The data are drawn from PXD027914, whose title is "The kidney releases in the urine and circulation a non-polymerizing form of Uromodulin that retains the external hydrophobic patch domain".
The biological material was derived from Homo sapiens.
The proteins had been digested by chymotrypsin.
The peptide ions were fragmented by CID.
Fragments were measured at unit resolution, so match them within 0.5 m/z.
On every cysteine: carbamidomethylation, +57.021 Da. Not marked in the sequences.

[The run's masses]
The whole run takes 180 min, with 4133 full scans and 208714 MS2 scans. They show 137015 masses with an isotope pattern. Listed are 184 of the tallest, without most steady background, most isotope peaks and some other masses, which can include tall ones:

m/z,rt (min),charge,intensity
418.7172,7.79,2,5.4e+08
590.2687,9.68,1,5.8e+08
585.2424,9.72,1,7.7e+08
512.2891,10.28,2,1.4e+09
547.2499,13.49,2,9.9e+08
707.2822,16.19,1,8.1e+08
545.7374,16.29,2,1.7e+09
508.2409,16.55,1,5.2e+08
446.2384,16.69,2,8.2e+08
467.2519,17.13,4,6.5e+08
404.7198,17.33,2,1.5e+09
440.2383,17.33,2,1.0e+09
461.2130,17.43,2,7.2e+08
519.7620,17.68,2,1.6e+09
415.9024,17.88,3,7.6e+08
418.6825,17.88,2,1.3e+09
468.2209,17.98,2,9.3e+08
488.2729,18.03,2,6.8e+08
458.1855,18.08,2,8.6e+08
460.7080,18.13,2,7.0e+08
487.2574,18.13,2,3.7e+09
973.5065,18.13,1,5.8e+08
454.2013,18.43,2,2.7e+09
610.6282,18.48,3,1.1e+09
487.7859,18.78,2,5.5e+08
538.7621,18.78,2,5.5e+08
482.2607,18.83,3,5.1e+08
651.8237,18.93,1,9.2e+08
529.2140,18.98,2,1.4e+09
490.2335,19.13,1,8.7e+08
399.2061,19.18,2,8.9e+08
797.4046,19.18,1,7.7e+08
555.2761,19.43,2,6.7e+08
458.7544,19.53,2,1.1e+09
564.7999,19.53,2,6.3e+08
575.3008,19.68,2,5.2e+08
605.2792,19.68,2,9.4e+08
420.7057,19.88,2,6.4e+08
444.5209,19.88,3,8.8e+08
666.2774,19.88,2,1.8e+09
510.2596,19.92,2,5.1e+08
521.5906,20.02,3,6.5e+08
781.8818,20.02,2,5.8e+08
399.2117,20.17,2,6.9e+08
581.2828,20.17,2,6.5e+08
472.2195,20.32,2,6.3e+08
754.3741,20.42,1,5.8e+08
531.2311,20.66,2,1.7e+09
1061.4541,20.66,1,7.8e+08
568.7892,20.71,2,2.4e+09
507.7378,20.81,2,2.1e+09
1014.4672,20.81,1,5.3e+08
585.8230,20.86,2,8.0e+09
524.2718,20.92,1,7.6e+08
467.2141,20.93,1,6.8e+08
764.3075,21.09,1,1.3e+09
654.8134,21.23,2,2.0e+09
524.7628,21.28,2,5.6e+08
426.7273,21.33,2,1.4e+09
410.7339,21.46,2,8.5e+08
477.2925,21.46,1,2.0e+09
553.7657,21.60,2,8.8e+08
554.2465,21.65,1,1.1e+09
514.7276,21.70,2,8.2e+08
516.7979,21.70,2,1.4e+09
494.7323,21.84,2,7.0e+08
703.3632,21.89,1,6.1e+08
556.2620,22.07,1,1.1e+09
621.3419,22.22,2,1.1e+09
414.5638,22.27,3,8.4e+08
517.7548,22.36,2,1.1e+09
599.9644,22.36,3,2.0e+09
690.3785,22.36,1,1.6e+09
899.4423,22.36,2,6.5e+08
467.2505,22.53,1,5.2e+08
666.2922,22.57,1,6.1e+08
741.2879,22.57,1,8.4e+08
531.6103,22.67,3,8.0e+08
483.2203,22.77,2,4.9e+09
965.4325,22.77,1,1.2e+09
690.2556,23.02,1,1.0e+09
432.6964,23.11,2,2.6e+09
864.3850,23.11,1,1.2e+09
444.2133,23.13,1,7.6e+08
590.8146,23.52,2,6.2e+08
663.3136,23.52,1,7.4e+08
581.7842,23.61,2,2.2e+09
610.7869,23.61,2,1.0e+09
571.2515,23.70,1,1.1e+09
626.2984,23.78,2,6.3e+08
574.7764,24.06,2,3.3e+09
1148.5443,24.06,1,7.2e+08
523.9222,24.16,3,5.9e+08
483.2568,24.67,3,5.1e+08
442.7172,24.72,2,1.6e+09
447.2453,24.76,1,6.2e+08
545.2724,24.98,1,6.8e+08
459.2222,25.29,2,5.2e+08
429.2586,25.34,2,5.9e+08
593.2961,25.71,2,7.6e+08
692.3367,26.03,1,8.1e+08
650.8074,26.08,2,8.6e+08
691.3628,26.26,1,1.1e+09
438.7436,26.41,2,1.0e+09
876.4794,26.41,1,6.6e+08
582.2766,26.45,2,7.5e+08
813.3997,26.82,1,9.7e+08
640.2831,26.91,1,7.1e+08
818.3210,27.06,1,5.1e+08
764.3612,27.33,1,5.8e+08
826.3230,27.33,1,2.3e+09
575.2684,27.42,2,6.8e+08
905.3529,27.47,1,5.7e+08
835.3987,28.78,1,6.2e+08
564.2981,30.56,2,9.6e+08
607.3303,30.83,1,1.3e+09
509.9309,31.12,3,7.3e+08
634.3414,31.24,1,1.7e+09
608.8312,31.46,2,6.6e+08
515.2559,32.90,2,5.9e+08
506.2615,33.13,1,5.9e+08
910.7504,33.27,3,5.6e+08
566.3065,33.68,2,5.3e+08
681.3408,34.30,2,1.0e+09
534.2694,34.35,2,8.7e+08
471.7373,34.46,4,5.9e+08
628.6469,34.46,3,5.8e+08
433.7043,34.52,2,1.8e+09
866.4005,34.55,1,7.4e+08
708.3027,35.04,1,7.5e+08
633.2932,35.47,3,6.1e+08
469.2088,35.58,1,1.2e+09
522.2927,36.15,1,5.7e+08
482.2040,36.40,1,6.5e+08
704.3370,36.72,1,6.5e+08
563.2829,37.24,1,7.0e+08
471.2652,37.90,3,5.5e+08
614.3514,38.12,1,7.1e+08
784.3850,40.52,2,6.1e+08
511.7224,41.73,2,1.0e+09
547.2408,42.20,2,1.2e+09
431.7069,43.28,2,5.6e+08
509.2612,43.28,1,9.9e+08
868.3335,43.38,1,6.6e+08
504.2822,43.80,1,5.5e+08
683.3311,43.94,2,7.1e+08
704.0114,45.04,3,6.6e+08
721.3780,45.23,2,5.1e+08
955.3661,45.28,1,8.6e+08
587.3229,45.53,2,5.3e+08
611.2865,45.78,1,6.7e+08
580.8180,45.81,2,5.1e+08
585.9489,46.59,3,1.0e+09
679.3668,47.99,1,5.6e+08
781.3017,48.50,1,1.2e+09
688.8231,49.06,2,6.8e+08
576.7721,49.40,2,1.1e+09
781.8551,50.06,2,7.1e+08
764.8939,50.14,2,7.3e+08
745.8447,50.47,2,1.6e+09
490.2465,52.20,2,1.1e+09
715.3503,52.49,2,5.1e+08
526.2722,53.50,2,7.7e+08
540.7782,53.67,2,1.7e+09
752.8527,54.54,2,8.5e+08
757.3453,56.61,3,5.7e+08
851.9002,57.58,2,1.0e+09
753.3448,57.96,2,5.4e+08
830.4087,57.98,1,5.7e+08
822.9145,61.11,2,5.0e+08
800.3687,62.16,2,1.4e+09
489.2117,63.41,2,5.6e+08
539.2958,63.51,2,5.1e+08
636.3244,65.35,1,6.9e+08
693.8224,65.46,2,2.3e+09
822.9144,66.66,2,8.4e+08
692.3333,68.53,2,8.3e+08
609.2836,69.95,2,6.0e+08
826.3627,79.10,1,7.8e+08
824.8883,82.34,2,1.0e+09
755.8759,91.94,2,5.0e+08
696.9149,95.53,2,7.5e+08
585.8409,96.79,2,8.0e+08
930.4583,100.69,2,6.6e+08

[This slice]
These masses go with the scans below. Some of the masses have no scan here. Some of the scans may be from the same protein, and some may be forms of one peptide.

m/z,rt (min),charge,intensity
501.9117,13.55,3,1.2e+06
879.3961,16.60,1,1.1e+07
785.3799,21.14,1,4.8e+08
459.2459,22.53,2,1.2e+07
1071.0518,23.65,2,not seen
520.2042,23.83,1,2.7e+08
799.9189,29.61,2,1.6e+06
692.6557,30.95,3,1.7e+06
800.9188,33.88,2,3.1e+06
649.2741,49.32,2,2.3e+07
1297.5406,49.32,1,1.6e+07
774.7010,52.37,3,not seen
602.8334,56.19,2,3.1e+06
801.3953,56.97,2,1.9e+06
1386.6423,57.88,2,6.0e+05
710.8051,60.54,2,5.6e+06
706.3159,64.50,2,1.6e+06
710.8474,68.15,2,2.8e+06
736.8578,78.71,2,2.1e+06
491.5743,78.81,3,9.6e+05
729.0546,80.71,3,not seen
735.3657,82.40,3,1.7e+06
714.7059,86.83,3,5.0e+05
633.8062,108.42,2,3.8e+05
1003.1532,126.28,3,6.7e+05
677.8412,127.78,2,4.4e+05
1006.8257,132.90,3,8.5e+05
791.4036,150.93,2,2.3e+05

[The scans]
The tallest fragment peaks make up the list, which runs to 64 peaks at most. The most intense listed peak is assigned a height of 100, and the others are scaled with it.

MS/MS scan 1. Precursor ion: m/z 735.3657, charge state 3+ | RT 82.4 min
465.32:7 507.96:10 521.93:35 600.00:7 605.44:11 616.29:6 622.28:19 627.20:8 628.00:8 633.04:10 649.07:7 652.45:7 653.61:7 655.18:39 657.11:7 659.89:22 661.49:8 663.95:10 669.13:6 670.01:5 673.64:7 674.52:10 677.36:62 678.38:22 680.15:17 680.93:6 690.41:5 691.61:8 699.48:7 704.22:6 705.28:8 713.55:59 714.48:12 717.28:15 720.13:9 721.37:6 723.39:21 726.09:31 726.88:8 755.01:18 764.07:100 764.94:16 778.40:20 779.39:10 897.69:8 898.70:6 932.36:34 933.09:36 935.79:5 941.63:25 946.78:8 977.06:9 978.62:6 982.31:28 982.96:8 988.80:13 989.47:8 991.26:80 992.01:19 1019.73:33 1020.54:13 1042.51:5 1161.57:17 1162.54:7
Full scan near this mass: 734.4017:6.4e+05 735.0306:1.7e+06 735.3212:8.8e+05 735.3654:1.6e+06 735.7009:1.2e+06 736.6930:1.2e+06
Fragment matches: [(677.36, "y7"), (778.40, "y8"), (1161.57, "y12"), (977.06, "y19++"), (465.32, "b8++"), (1042.51, "b9"), (521.93, "b9++"), (627.20, "b11++"), (713.55, "b13++"), (764.07, "b14++"), (941.63, "b18++"), (991.26, "b19++"), (1019.73, "b20++"), (680.15, "b20+++"), (755.01, "b14-H2O++"), (678.38, "y7 isotope"), (779.39, "y8 isotope"), (1162.54, "y12 isotope")]
Sequences that fit:
  LHIPHSEDIPNTATPGNSVGF as its M+1 isotope | almost certain, 99%
Protein: Diamine oxidase [copper-containing] (AOC1, P19801)

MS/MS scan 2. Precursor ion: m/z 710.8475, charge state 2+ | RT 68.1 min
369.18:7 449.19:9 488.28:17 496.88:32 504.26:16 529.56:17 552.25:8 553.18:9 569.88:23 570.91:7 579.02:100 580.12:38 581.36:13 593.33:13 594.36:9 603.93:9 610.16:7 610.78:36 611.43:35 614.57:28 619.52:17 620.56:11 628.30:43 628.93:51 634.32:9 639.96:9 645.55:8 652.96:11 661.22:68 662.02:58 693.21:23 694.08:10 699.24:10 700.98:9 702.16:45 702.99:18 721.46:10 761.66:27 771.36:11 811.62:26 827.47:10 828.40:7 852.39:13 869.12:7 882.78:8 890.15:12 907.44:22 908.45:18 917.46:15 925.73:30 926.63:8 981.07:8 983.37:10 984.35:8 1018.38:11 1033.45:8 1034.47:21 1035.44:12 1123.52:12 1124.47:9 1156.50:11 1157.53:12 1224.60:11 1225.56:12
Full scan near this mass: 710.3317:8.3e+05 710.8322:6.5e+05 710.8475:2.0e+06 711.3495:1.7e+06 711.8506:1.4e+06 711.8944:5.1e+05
Fragment matches: [(593.33, "y5"), (721.46, "y6"), (907.44, "y7"), (1123.52, "y9"), (1224.60, "y10"), (661.22, "y11++"), (1156.50, "b10"), (579.02, "b10++"), (628.30, "b11++"), (702.16, "precursor-H2O++"), (1124.47, "y9 isotope")]
Sequences that fit:
  VPTSEWQRGDVF | almost certain, 99%

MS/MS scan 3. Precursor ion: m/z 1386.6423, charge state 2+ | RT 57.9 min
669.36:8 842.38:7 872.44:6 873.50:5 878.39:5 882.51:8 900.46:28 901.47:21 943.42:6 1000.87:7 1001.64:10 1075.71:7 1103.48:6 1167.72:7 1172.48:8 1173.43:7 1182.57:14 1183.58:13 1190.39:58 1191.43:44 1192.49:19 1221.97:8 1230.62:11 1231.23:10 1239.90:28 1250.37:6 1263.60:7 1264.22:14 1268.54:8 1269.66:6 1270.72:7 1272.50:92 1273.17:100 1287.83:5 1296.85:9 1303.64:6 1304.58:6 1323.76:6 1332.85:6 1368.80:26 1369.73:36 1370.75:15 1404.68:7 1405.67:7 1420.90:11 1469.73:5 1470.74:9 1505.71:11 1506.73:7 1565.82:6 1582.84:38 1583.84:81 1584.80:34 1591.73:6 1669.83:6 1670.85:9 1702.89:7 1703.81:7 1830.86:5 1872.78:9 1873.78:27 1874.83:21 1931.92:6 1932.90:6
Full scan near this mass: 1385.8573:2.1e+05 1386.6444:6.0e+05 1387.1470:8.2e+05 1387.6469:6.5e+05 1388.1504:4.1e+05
Fragment matches: [(842.38, "y9"), (943.42, "y10"), (1103.48, "y11"), (1190.39, "y12"), (1303.64, "y13"), (1404.68, "y14"), (1872.78, "y19"), (1272.50, "y26++"), (669.36, "b6"), (900.46, "b9"), (1182.57, "b12"), (1269.66, "b13"), (1368.80, "b14"), (1469.73, "b15"), (1582.84, "b16"), (1669.83, "b17"), (1172.48, "y12-H2O"), (882.51, "b9-H2O"), (1565.82, "b16-NH3"), (872.44, "a9"), (1183.58, "b12 isotope"), (1191.43, "y12 isotope"), (1304.58, "y13 isotope"), (1405.67, "y14 isotope")]
Sequences that fit:
  TQPRSVSGSPGQSVTISCTGTSSDVGGY | highly likely, 90%
Protein: Immunoglobulin lambda variable 2-11 (IGLV2-11, P01706)

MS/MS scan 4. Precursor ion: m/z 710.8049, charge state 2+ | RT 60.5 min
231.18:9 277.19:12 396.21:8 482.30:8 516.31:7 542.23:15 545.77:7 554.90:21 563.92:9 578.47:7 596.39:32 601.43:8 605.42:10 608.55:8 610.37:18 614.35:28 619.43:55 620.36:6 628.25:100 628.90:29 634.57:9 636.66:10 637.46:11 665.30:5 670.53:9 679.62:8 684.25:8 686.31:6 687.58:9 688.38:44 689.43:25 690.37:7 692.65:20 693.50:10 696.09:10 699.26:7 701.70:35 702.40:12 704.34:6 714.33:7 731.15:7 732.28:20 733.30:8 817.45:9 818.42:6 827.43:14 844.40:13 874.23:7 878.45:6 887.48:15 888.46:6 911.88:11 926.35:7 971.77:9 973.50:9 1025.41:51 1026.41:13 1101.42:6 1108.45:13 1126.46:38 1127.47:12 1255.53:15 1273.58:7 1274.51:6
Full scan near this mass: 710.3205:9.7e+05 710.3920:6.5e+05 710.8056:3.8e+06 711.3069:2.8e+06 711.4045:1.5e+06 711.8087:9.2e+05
Fragment matches: [(396.21, "y3"), (610.37, "y5"), (844.40, "y7"), (973.50, "y8"), (1101.42, "y9"), (1273.58, "y11"), (637.46, "y11++"), (714.33, "b6"), (926.35, "b8"), (1025.41, "b9"), (1126.46, "b10"), (563.92, "b10++"), (1255.53, "b11"), (277.19, "y2-H2O"), (827.43, "y7-NH3"), (1108.45, "b10-H2O"), (619.43, "b11-H2O++"), (686.31, "a6"), (628.25, "b11++ or y11-H2O++"), (701.70, "precursor-H2O++"), (1026.41, "b9 isotope"), (1127.47, "b10 isotope"), (1274.51, "y11 isotope")]
Sequences that fit:
  FGDQEHPN[Deamidated]VTEF | almost certain, 98%
Protein: Diamine oxidase [copper-containing] (AOC1, P19801)

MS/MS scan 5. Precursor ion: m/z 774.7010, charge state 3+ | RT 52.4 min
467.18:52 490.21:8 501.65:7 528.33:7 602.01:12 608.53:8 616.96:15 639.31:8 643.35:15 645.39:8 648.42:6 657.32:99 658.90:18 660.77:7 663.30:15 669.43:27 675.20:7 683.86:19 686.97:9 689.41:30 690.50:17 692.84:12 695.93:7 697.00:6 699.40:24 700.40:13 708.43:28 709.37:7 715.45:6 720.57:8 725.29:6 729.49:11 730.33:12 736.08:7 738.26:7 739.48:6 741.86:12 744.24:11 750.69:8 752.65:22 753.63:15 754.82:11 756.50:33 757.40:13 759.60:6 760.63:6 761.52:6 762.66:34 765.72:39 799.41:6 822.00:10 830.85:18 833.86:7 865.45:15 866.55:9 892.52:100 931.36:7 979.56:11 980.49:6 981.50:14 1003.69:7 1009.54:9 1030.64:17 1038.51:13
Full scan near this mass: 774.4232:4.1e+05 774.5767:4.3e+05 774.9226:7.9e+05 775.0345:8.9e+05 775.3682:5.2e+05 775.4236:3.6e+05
Fragment matches: [(663.30, "y6"), (865.45, "y8"), (657.32, "y12++"), (762.66, "y14++"), (1038.51, "y19++"), (799.41, "b7"), (1009.54, "b9"), (660.77, "b12++"), (729.49, "b13++"), (645.39, "b6-NH3 or y6-H2O"), (830.85, "y15++ or b15++"), (981.50, "y18++ or a9")]
Sequences that fit:
  VFNTEAHPLPVN[Deamidated]HSDSSGRAW | highly likely, 95%
Protein: Mannosyl-oligosaccharide 1,2-alpha-mannosidase IC (MAN1C1, Q9NR34)

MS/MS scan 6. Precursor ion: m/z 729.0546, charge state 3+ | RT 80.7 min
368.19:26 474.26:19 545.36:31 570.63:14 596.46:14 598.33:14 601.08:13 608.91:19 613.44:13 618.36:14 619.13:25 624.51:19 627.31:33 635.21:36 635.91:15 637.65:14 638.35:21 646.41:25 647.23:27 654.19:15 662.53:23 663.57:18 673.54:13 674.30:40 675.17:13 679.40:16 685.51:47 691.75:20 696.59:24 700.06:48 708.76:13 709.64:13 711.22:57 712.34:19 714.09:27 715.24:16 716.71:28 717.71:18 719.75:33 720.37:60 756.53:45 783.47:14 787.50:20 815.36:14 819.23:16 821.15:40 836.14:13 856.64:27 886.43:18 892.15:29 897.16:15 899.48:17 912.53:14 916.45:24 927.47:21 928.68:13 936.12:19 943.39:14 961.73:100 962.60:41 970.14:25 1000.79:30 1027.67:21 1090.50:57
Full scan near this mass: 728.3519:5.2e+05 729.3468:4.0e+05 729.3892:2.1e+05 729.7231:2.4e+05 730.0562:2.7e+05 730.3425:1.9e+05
Fragment matches: [(474.26, "y4"), (545.36, "y5"), (674.30, "y6"), (787.50, "y7"), (916.45, "y8"), (836.14, "y14++"), (936.12, "y16++"), (1000.79, "y17++"), (899.48, "b8"), (635.21, "b11++"), (700.06, "b12++"), (756.53, "b13++"), (821.15, "b14++"), (856.64, "b15++"), (892.15, "b16++"), (970.14, "b17++"), (685.51, "b18+++"), (1027.67, "b18++ or b9"), (675.17, "y6 isotope")]
Sequences that fit:
  GKESLREVQLEELEAARDL | almost certain, 99%
Protein: Galactokinase (GALK1, P51570)

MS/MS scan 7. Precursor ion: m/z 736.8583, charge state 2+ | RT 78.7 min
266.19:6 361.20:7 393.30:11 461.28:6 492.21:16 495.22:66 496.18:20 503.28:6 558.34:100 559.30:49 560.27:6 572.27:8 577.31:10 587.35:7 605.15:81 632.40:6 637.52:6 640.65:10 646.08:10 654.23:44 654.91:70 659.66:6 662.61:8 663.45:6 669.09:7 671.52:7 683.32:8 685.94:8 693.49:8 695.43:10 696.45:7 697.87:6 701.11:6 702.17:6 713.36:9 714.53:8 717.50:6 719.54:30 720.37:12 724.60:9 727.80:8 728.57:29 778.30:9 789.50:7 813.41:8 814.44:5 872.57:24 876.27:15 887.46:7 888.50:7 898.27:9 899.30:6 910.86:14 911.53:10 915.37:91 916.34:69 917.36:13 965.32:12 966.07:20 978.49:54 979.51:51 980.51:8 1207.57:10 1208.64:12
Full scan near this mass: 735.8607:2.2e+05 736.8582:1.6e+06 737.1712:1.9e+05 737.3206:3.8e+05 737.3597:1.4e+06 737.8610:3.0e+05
Fragment matches: [(461.28, "y4"), (558.34, "y5"), (695.43, "y6"), (978.49, "y8"), (1207.57, "y10"), (266.19, "b2"), (495.22, "b4"), (778.30, "b6"), (915.37, "b7"), (1208.64, "b10"), (898.27, "b7-NH3"), (887.46, "a7"), (727.80, "precursor-H2O++"), (496.18, "b4 isotope"), (559.30, "y5 isotope"), (899.30, "b7-NH3 isotope")]
Sequences that fit:
  HQNDPWHPPVVF | almost certain, 99%
Protein: Diamine oxidase [copper-containing] (AOC1, P19801)

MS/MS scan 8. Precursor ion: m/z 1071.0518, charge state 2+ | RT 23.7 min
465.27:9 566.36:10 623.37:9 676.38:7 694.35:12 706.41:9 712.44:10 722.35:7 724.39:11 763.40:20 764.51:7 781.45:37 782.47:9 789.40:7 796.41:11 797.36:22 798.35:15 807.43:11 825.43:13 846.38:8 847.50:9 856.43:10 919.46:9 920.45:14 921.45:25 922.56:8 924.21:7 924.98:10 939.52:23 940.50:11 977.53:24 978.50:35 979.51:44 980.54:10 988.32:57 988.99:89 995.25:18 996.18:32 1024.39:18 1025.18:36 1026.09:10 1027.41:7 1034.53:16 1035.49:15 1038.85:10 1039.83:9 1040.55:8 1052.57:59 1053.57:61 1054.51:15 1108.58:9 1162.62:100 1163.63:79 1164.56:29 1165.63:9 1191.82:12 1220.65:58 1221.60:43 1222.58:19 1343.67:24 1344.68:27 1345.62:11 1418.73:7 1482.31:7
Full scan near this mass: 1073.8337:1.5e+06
Fragment matches: no ion series assigned
Sequences that fit: unassigned

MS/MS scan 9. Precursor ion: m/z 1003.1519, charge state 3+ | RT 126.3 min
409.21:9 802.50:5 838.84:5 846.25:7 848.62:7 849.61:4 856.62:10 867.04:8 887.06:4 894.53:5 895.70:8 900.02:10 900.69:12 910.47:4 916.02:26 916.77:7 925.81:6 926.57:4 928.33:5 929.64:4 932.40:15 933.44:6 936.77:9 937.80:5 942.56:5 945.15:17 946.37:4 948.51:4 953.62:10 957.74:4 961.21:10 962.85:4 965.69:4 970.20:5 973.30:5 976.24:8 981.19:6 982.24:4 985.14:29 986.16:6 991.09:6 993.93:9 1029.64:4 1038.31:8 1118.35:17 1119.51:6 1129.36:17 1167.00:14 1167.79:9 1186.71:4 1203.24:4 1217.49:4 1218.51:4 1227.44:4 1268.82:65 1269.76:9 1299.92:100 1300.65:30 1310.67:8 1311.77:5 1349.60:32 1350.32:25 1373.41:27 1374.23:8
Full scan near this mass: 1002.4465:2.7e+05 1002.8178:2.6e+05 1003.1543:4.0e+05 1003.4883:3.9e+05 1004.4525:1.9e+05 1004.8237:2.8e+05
Fragment matches: [(932.40, "y8"), (1217.49, "y10"), (1129.36, "y20++"), (1186.71, "y21++"), (1299.92, "y23++"), (1373.41, "y24++"), (916.02, "y24+++"), (409.21, "b3"), (838.84, "b15++"), (945.15, "y16++ or b17++"), (1118.35, "y9 or b10"), (933.44, "y8 isotope"), (1218.51, "y10 isotope")]
Sequences that fit:
  NFFPEDPSLASRDTVIVWPRDNGPNY as its M+1 isotope | highly likely, 85%
  another sequence or form | less likely, 15%
Protein: Diamine oxidase [copper-containing] (AOC1, P19801)

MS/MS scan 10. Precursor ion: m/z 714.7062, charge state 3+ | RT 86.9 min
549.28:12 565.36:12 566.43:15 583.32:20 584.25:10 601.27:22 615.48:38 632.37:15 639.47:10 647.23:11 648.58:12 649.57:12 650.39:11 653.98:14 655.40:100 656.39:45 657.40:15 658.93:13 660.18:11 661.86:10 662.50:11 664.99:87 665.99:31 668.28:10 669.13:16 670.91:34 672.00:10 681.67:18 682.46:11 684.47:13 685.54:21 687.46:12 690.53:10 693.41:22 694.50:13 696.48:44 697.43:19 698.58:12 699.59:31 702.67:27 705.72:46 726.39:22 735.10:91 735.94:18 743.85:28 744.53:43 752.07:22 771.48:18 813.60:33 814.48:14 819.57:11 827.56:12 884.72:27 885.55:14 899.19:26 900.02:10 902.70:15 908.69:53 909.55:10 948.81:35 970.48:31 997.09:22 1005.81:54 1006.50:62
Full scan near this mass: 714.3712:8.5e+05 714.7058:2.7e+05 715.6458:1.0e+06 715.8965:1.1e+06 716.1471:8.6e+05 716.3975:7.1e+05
Fragment matches: [(655.40, "y6"), (813.60, "y8"), (661.86, "y13++"), (615.48, "b11++"), (664.99, "b12++"), (743.85, "b14++"), (899.19, "b17++"), (948.81, "b18++"), (1005.81, "b19++"), (670.91, "b19+++"), (726.39, "y7 or y14++"), (656.39, "y6 isotope"), (814.48, "y8 isotope")]
Sequences that fit:
  REEFGAEPELAVSAPGRVNL as its M+1 isotope | almost certain, 98%
Protein: Galactokinase (GALK1, P51570)

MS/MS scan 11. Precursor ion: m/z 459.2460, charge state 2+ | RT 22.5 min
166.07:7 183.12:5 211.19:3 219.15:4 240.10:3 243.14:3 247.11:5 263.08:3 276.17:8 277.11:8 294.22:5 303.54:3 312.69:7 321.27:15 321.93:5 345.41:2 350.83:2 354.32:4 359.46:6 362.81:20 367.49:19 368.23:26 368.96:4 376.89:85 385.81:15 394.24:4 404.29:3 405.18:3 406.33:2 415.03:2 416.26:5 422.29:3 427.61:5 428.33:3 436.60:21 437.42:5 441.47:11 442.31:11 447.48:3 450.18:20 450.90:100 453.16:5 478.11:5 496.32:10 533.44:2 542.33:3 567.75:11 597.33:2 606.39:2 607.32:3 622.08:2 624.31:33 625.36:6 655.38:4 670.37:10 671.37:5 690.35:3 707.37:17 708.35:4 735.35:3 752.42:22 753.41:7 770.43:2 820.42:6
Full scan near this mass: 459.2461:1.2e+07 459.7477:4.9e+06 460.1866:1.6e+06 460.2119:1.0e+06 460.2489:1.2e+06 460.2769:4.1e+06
Fragment matches: [(166.07, "y1"), (294.22, "y2"), (422.29, "y3"), (707.37, "y5"), (820.42, "y6"), (211.19, "b2"), (496.32, "b4"), (624.31, "b5"), (752.42, "b6"), (376.89, "b6++"), (276.17, "y2-H2O"), (277.11, "y2-NH3"), (404.29, "y3-H2O"), (405.18, "y3-NH3"), (690.35, "y5-NH3"), (606.39, "b5-H2O"), (607.32, "b5-NH3"), (735.35, "b6-NH3"), (183.12, "a2"), (450.18, "precursor-H2O++"), (625.36, "b5 isotope"), (708.35, "y5 isotope"), (753.41, "b6 isotope")]
Sequences that fit:
  PLREQQF | almost certain, 99%

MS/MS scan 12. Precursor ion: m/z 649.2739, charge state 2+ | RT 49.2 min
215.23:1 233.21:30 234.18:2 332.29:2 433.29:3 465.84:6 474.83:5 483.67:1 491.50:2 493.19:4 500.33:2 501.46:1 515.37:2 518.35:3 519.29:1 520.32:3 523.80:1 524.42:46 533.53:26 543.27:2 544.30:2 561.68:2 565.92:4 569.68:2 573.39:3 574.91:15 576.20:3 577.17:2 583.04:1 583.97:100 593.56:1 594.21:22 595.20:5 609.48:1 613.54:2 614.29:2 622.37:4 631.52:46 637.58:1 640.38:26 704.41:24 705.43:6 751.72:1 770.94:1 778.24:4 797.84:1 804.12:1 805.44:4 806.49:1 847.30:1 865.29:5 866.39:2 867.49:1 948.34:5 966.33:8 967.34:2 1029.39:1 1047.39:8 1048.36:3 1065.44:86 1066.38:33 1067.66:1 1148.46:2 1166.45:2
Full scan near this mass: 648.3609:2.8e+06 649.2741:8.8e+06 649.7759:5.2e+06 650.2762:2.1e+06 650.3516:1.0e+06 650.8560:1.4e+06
Fragment matches: [(233.21, "y2"), (332.29, "y3"), (433.29, "y4"), (520.32, "y5"), (704.41, "y7"), (805.44, "y8"), (493.19, "b4"), (594.21, "b5"), (778.24, "b7"), (865.29, "b8"), (966.33, "b9"), (1065.44, "b10"), (1166.45, "b11"), (576.20, "b5-H2O"), (948.34, "b9-H2O"), (1047.39, "b10-H2O"), (640.38, "precursor-H2O++"), (595.20, "b5 isotope"), (705.43, "y7 isotope"), (806.49, "y8 isotope"), (866.39, "b8 isotope"), (967.34, "b9 isotope"), (1048.36, "b10-H2O isotope"), (1066.38, "b10 isotope")]
Sequences that fit:
  CCGDTPSSTVTL | almost certain, 99%

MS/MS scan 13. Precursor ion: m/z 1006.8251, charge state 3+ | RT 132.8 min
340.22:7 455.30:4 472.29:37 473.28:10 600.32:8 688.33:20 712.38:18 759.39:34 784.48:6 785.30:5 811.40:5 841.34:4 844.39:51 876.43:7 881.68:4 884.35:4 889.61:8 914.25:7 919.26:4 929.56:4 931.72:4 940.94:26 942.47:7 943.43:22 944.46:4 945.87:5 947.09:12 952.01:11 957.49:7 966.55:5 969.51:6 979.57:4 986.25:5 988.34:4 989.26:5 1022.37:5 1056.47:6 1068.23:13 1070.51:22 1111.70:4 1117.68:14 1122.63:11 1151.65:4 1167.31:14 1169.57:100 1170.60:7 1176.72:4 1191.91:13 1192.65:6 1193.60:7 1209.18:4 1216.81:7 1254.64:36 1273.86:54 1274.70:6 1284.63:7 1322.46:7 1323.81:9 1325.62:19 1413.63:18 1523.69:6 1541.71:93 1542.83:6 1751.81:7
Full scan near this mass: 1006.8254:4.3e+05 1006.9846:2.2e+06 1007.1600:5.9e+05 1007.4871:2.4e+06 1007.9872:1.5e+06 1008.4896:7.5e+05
Fragment matches: [(919.26, "y8"), (1413.63, "y13"), (784.48, "y15++"), (889.61, "y17++"), (947.09, "y18++"), (1068.23, "y20++"), (712.38, "y20+++"), (1117.68, "y21++"), (1167.31, "y22++"), (1216.81, "y23++"), (1323.81, "y25++"), (472.29, "b5"), (884.35, "b9"), (1209.18, "b24++"), (1273.86, "b25++"), (1322.46, "b26++"), (952.01, "b28+++"), (455.30, "y4-H2O"), (979.57, "b10-H2O"), (969.51, "a10")]
Sequences that fit:
  ADGEVDVVVLEDPLPGGKGHDSTEEPPLF | almost certain, 99%
Protein: Diamine oxidase [copper-containing] (AOC1, P19801)

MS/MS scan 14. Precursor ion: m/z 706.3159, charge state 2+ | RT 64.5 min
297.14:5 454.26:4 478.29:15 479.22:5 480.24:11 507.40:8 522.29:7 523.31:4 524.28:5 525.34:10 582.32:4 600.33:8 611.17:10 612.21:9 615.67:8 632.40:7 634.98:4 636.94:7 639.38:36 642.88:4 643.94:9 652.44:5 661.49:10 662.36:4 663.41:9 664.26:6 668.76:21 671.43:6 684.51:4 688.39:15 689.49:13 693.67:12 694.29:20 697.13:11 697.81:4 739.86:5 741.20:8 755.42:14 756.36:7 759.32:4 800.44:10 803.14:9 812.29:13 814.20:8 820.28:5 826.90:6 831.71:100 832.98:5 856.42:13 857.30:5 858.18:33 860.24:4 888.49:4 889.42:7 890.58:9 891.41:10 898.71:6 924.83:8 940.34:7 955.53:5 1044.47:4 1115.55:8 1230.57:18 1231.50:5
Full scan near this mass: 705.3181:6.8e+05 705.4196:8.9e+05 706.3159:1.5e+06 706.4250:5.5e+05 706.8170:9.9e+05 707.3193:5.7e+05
Fragment matches: [(297.14, "y2"), (741.20, "y6"), (812.29, "y7"), (940.34, "y8"), (600.33, "b6"), (671.43, "b7"), (800.44, "b8"), (1044.47, "b10"), (1115.55, "b11"), (1230.57, "b12"), (454.26, "b5-H2O"), (582.32, "b6-H2O"), (697.13, "precursor-H2O++"), (1231.50, "b12 isotope")]
Sequences that fit:
  TISGLQAEDEADY | highly likely, 90%
Protein: Immunoglobulin lambda variable 2-11 (IGLV2-11, P01706) (or a close relative)

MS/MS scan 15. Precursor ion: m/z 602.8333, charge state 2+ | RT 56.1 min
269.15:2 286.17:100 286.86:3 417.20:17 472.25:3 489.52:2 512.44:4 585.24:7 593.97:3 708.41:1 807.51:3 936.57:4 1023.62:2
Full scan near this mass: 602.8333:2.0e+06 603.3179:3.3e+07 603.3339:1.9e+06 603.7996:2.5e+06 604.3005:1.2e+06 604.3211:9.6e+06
Fragment matches: [(269.15, "y2"), (708.41, "b6"), (807.51, "b7"), (936.57, "b8"), (1023.62, "b9"), (512.44, "b9++"), (593.97, "precursor-H2O++")]
Sequences that fit:
  ILRPEVVESY | highly likely, 90%
Protein: Mannosyl-oligosaccharide 1,2-alpha-mannosidase IC (MAN1C1, Q9NR34)

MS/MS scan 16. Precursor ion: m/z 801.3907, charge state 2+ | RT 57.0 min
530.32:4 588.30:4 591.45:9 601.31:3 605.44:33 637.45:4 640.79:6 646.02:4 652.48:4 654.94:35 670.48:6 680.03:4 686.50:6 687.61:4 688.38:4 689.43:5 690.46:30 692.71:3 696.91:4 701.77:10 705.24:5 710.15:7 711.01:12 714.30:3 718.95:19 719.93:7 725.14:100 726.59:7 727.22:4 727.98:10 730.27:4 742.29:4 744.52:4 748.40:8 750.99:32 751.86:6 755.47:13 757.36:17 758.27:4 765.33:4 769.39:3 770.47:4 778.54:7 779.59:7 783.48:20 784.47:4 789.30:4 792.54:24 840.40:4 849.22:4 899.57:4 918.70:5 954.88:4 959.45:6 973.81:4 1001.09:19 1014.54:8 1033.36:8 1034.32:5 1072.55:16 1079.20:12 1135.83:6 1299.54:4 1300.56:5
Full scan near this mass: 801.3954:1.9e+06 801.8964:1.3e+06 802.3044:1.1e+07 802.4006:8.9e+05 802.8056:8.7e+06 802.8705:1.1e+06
Fragment matches: [(588.30, "y5"), (601.31, "b5"), (1014.54, "b10"), (711.01, "b14++"), (670.48, "b6-H2O"), (769.39, "b7-H2O"), (770.47, "b7-NH3"), (792.54, "precursor-H2O++")]
Sequences that fit:
  VQHHVSVGGLGDSFY | highly likely, 90%
Protein: Mannosyl-oligosaccharide 1,2-alpha-mannosidase IC (MAN1C1, Q9NR34)

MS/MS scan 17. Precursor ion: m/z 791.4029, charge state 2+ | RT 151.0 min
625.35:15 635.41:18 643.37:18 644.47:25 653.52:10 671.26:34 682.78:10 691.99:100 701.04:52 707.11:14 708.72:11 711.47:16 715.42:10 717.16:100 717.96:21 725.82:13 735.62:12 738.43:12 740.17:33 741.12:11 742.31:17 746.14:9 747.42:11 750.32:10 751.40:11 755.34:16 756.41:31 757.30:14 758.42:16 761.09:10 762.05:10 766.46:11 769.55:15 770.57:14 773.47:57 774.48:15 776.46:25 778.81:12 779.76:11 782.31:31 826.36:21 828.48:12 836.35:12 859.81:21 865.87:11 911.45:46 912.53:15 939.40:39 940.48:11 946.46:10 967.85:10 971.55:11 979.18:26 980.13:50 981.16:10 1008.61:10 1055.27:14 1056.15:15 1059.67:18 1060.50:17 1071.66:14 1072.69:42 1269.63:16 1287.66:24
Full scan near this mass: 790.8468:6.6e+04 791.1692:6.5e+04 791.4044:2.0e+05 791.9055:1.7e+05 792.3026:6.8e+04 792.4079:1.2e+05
Fragment matches: [(711.47, "y6"), (826.36, "y7"), (939.40, "y8"), (643.37, "b8"), (756.41, "b9"), (1287.66, "b14"), (625.35, "b8-H2O"), (738.43, "b9-H2O"), (1269.63, "b14-H2O"), (782.31, "precursor-H2O++"), (757.30, "b9 isotope")]
Sequences that fit:
  GGLSGATVIDSLDTLY | highly likely, 90%
Protein: Mannosyl-oligosaccharide 1,2-alpha-mannosidase IC (MAN1C1, Q9NR34)

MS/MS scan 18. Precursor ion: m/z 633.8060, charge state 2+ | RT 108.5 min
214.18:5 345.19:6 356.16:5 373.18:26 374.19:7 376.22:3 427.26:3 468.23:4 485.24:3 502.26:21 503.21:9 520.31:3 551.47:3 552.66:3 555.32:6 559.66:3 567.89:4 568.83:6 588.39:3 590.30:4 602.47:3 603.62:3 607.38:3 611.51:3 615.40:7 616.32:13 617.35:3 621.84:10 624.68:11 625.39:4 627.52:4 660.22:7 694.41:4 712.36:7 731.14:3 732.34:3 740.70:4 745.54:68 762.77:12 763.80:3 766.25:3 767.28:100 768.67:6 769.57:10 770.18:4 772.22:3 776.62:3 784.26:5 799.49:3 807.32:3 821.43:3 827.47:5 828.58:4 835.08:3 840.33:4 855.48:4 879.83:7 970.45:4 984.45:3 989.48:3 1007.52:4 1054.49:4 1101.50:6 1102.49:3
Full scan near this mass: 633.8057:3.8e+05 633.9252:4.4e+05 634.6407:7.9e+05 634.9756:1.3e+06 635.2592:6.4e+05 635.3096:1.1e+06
Fragment matches: [(712.36, "y6"), (840.33, "y7"), (427.26, "b4"), (555.32, "b5"), (855.48, "b8"), (970.45, "b9"), (1101.50, "b10"), (607.38, "y5-H2O"), (694.41, "y6-H2O"), (624.68, "precursor-H2O++"), (1102.49, "b10 isotope")]
Sequences that fit:
  LDVVQSNVDMF | highly likely, 90%
Protein: Ubiquitin-conjugating enzyme E2 variant 3 (UEVLD, Q8IX04)

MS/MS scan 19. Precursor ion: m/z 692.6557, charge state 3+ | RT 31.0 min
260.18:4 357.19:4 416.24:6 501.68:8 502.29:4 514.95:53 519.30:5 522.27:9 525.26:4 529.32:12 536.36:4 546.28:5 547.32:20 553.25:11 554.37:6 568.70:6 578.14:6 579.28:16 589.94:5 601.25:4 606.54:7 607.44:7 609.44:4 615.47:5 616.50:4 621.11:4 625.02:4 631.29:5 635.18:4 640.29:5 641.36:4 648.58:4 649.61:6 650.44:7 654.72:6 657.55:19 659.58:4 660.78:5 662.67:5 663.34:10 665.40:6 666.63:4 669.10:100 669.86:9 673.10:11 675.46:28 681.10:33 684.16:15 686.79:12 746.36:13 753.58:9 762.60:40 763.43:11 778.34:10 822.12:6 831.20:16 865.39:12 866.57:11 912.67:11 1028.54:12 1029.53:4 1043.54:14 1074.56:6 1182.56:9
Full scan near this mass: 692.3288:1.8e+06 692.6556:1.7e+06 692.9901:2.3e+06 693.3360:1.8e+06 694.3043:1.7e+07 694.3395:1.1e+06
Relative to scan 5, the neutral mass is about 246.14 Da lighter. Shared peaks include scan 5's y6, y8, y12++ and y14++. Shifted by that mass, divided by the ion's charge: that scan's b7 to 553.25 (b5 here), b13++ to 606.54 (b11++ here).
Fragment matches: [(663.34, "y6"), (778.34, "y7"), (865.39, "y8"), (501.68, "y9++"), (657.55, "y12++"), (762.60, "y14++"), (831.20, "y15++"), (416.24, "b4"), (553.25, "b5"), (1074.56, "b10"), (606.54, "b11++"), (753.58, "y14-H2O++"), (746.36, "b7-NH3"), (525.26, "a5"), (686.79, "precursor-H2O+++")]
Sequences that fit:
  NTEAHPLPVN[Deamidated]HSDSSGRAW | highly likely, 95%
Protein: Mannosyl-oligosaccharide 1,2-alpha-mannosidase IC (MAN1C1, Q9NR34)

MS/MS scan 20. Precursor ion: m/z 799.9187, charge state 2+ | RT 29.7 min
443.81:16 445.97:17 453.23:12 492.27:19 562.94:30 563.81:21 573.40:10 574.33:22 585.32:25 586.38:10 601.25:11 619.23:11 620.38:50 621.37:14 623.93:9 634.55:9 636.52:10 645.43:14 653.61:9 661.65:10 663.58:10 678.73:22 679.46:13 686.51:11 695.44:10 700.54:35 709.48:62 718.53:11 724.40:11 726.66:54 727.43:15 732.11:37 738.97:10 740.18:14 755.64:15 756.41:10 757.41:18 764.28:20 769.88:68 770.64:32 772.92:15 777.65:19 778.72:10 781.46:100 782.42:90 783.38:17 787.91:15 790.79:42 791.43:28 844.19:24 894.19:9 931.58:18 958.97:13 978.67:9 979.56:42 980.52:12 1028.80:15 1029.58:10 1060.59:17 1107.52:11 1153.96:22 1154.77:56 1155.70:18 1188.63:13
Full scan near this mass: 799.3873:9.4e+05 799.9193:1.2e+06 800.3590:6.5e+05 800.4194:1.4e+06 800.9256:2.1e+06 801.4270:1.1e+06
Fragment matches: [(781.46, "y6"), (979.56, "y8"), (1107.52, "y9"), (492.27, "b4"), (620.38, "b5"), (931.58, "b8"), (1060.59, "b9"), (1188.63, "b10"), (709.48, "b12++"), (790.79, "precursor-H2O++"), (621.37, "b5 isotope"), (980.52, "y8 isotope")]
Sequences that fit:
  HRVVQPTLEQTQY | almost certain, 99%
Protein: Diamine oxidase [copper-containing] (AOC1, P19801)

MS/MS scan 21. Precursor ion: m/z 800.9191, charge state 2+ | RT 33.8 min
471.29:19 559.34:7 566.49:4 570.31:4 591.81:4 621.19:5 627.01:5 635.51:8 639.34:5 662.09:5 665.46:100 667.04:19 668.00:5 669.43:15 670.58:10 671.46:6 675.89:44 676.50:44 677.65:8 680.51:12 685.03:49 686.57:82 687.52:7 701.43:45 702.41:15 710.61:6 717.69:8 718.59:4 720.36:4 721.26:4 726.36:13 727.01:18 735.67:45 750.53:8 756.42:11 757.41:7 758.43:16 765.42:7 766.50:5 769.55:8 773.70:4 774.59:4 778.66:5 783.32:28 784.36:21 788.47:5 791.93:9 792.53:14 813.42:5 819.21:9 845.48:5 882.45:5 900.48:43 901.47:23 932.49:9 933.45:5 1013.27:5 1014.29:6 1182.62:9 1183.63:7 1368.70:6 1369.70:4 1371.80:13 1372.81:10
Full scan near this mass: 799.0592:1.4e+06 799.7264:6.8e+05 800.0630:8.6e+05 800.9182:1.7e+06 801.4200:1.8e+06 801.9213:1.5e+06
Against scan 3, the neutral mass is about 1171.45 Da lighter. Recurring here: that scan's b6, b9, b12 and b14. Shifted by that mass, divided by the ion's charge: scan 3's y19 to 701.43 (y7 here), y26++ to 686.57 (y14++ here).
Fragment matches: [(701.43, "y7"), (788.47, "y8"), (845.48, "y9"), (932.49, "y10"), (1371.80, "y14"), (686.57, "y14++"), (750.53, "y15++"), (570.31, "b5"), (669.43, "b6"), (756.42, "b7"), (813.42, "b8"), (900.48, "b9"), (1182.62, "b12"), (1368.70, "b14"), (685.03, "b14++"), (735.67, "b15++"), (882.45, "b9-H2O"), (791.93, "precursor-H2O++"), (702.41, "y7 isotope"), (757.41, "b7 isotope"), (901.47, "b9 isotope"), (933.45, "y10 isotope"), (1183.63, "b12 isotope"), (1369.70, "b14 isotope"), (1372.81, "y14 isotope")]
Sequences that fit:
  TQPRSVSGSPGQSVTI | almost certain, 99%
Protein: Immunoglobulin lambda variable 2-11 (IGLV2-11, P01706)

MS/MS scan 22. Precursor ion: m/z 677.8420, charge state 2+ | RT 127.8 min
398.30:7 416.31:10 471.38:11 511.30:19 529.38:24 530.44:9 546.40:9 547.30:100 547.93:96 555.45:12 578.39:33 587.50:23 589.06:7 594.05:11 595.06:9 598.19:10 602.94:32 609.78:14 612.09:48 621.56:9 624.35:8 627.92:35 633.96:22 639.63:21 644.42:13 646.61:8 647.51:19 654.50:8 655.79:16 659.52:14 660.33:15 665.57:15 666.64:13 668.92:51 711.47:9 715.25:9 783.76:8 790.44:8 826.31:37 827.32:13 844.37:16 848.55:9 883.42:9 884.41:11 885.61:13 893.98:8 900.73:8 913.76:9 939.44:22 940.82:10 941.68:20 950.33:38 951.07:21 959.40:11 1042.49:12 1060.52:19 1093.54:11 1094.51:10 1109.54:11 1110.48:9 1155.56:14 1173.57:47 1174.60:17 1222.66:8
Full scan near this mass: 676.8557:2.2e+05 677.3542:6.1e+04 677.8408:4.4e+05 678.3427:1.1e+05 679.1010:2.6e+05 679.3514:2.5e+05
Relative to scan 17, this peptide measures about 227.12 Da lighter. The peaks in common include scan 17's y6, y7 and y8. Moved by the same mass: that scan's b8 to 416.31 (b5 here), b9 to 529.38 (b6 here), b14 to 1060.52 (b11 here).
Fragment matches: [(624.35, "y5"), (711.47, "y6"), (826.31, "y7"), (939.44, "y8"), (416.31, "b5"), (529.38, "b6"), (644.42, "b7"), (844.37, "b9"), (959.40, "b10"), (1060.52, "b11"), (1173.57, "b12"), (398.30, "b5-H2O"), (1042.49, "b11-H2O"), (1155.56, "b12-H2O"), (511.30, "y4 or b6-H2O"), (668.92, "precursor-H2O++"), (530.44, "b6 isotope"), (827.32, "y7 isotope"), (1174.60, "b12 isotope")]
Sequences that fit:
  SGATVIDSLDTLY | almost certain, 99%
Protein: Mannosyl-oligosaccharide 1,2-alpha-mannosidase IC (MAN1C1, Q9NR34)

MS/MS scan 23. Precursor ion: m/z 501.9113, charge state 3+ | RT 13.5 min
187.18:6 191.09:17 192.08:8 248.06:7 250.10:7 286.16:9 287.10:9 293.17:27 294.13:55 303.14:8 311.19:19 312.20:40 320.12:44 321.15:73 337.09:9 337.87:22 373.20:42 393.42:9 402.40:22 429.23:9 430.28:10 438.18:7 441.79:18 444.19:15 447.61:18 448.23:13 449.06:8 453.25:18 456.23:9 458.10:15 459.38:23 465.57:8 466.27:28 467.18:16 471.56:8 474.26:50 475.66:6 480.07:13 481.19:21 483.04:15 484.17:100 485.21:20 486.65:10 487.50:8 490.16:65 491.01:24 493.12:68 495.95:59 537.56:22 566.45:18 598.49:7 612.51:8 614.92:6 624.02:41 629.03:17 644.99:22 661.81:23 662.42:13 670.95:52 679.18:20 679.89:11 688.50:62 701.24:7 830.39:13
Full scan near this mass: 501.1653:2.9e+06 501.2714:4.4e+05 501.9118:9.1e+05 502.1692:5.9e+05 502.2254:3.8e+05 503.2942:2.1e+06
Fragment matches: [(337.87, "y5++"), (402.40, "y6++"), (566.45, "y9++"), (624.02, "y10++"), (688.50, "y11++"), (459.38, "y11+++"), (373.20, "b4"), (444.19, "b5"), (287.10, "b6++"), (701.24, "b7"), (830.39, "b8"), (480.07, "b9++"), (661.81, "b12++"), (614.92, "y10-H2O++"), (495.95, "precursor-H2O+++")]
Sequences that fit:
  GAEDAKEEKRAHY | almost certain, 99%
Protein: Mannosyl-oligosaccharide 1,2-alpha-mannosidase IC (MAN1C1, Q9NR34)

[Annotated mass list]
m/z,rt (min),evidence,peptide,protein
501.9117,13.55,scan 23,GAEDAKEEKRAHY,MAN1C1
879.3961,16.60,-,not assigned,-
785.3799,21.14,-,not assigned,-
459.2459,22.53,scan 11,PLREQQF,-
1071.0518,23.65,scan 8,not assigned,-
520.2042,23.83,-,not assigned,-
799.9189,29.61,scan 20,HRVVQPTLEQTQY,AOC1
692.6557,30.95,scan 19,NTEAHPLPVN[Deamidated]HSDSSGRAW,MAN1C1
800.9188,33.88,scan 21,TQPRSVSGSPGQSVTI,IGLV2-11
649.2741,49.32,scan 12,CCGDTPSSTVTL,-
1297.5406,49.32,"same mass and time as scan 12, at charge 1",CCGDTPSSTVTL,-
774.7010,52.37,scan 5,VFNTEAHPLPVN[Deamidated]HSDSSGRAW,MAN1C1
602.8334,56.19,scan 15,ILRPEVVESY,MAN1C1
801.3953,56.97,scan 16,VQHHVSVGGLGDSFY,MAN1C1
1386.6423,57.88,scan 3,TQPRSVSGSPGQSVTISCTGTSSDVGGY,IGLV2-11
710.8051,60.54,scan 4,FGDQEHPN[Deamidated]VTEF,AOC1
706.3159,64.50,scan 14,TISGLQAEDEADY,IGLV2-11 (or a close relative)
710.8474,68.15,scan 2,VPTSEWQRGDVF,-
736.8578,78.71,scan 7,HQNDPWHPPVVF,AOC1
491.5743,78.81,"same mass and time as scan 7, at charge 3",HQNDPWHPPVVF,AOC1
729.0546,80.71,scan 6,GKESLREVQLEELEAARDL,GALK1
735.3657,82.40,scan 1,LHIPHSEDIPNTATPGNSVGF as its M+1 isotope,AOC1
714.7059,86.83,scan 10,REEFGAEPELAVSAPGRVNL as its M+1 isotope,GALK1
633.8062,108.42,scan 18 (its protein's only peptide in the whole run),LDVVQSNVDMF,UEVLD (rests on one peptide)
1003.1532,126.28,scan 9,NFFPEDPSLASRDTVIVWPRDNGPNY as its M+1 isotope,AOC1
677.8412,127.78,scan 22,SGATVIDSLDTLY,MAN1C1
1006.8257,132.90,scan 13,ADGEVDVVVLEDPLPGGKGHDSTEEPPLF,AOC1
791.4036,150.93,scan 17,GGLSGATVIDSLDTLY,MAN1C1

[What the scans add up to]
- Scans 1, 4, 7, 9, 13 and 20: 6 peptides of Diamine oxidase [copper-containing] (AOC1, P19801). These scans cover residues 103-114, 254-282, 547-559, 639-650, 674-694 and 700-725 of its 751 residues.
- Scans 3, 14 and 21: 3 peptides of Immunoglobulin lambda variable 2-11 (IGLV2-11, P01706). These scans cover residues 24-51 and 95-107 of its 119 residues. 1 of the peptides could also come from a close relative.
- Scans 5, 15, 16, 17, 19, 22 and 23: 7 peptides of Mannosyl-oligosaccharide 1,2-alpha-mannosidase IC (MAN1C1, Q9NR34). These scans cover residues 213-228, 379-393, 462-474, 520-529 and 607-627 of its 630 residues.
- Scans 6 and 10: 2 peptides of Galactokinase (GALK1, P51570). These scans cover residues 21-40 and 251-269 of its 392 residues.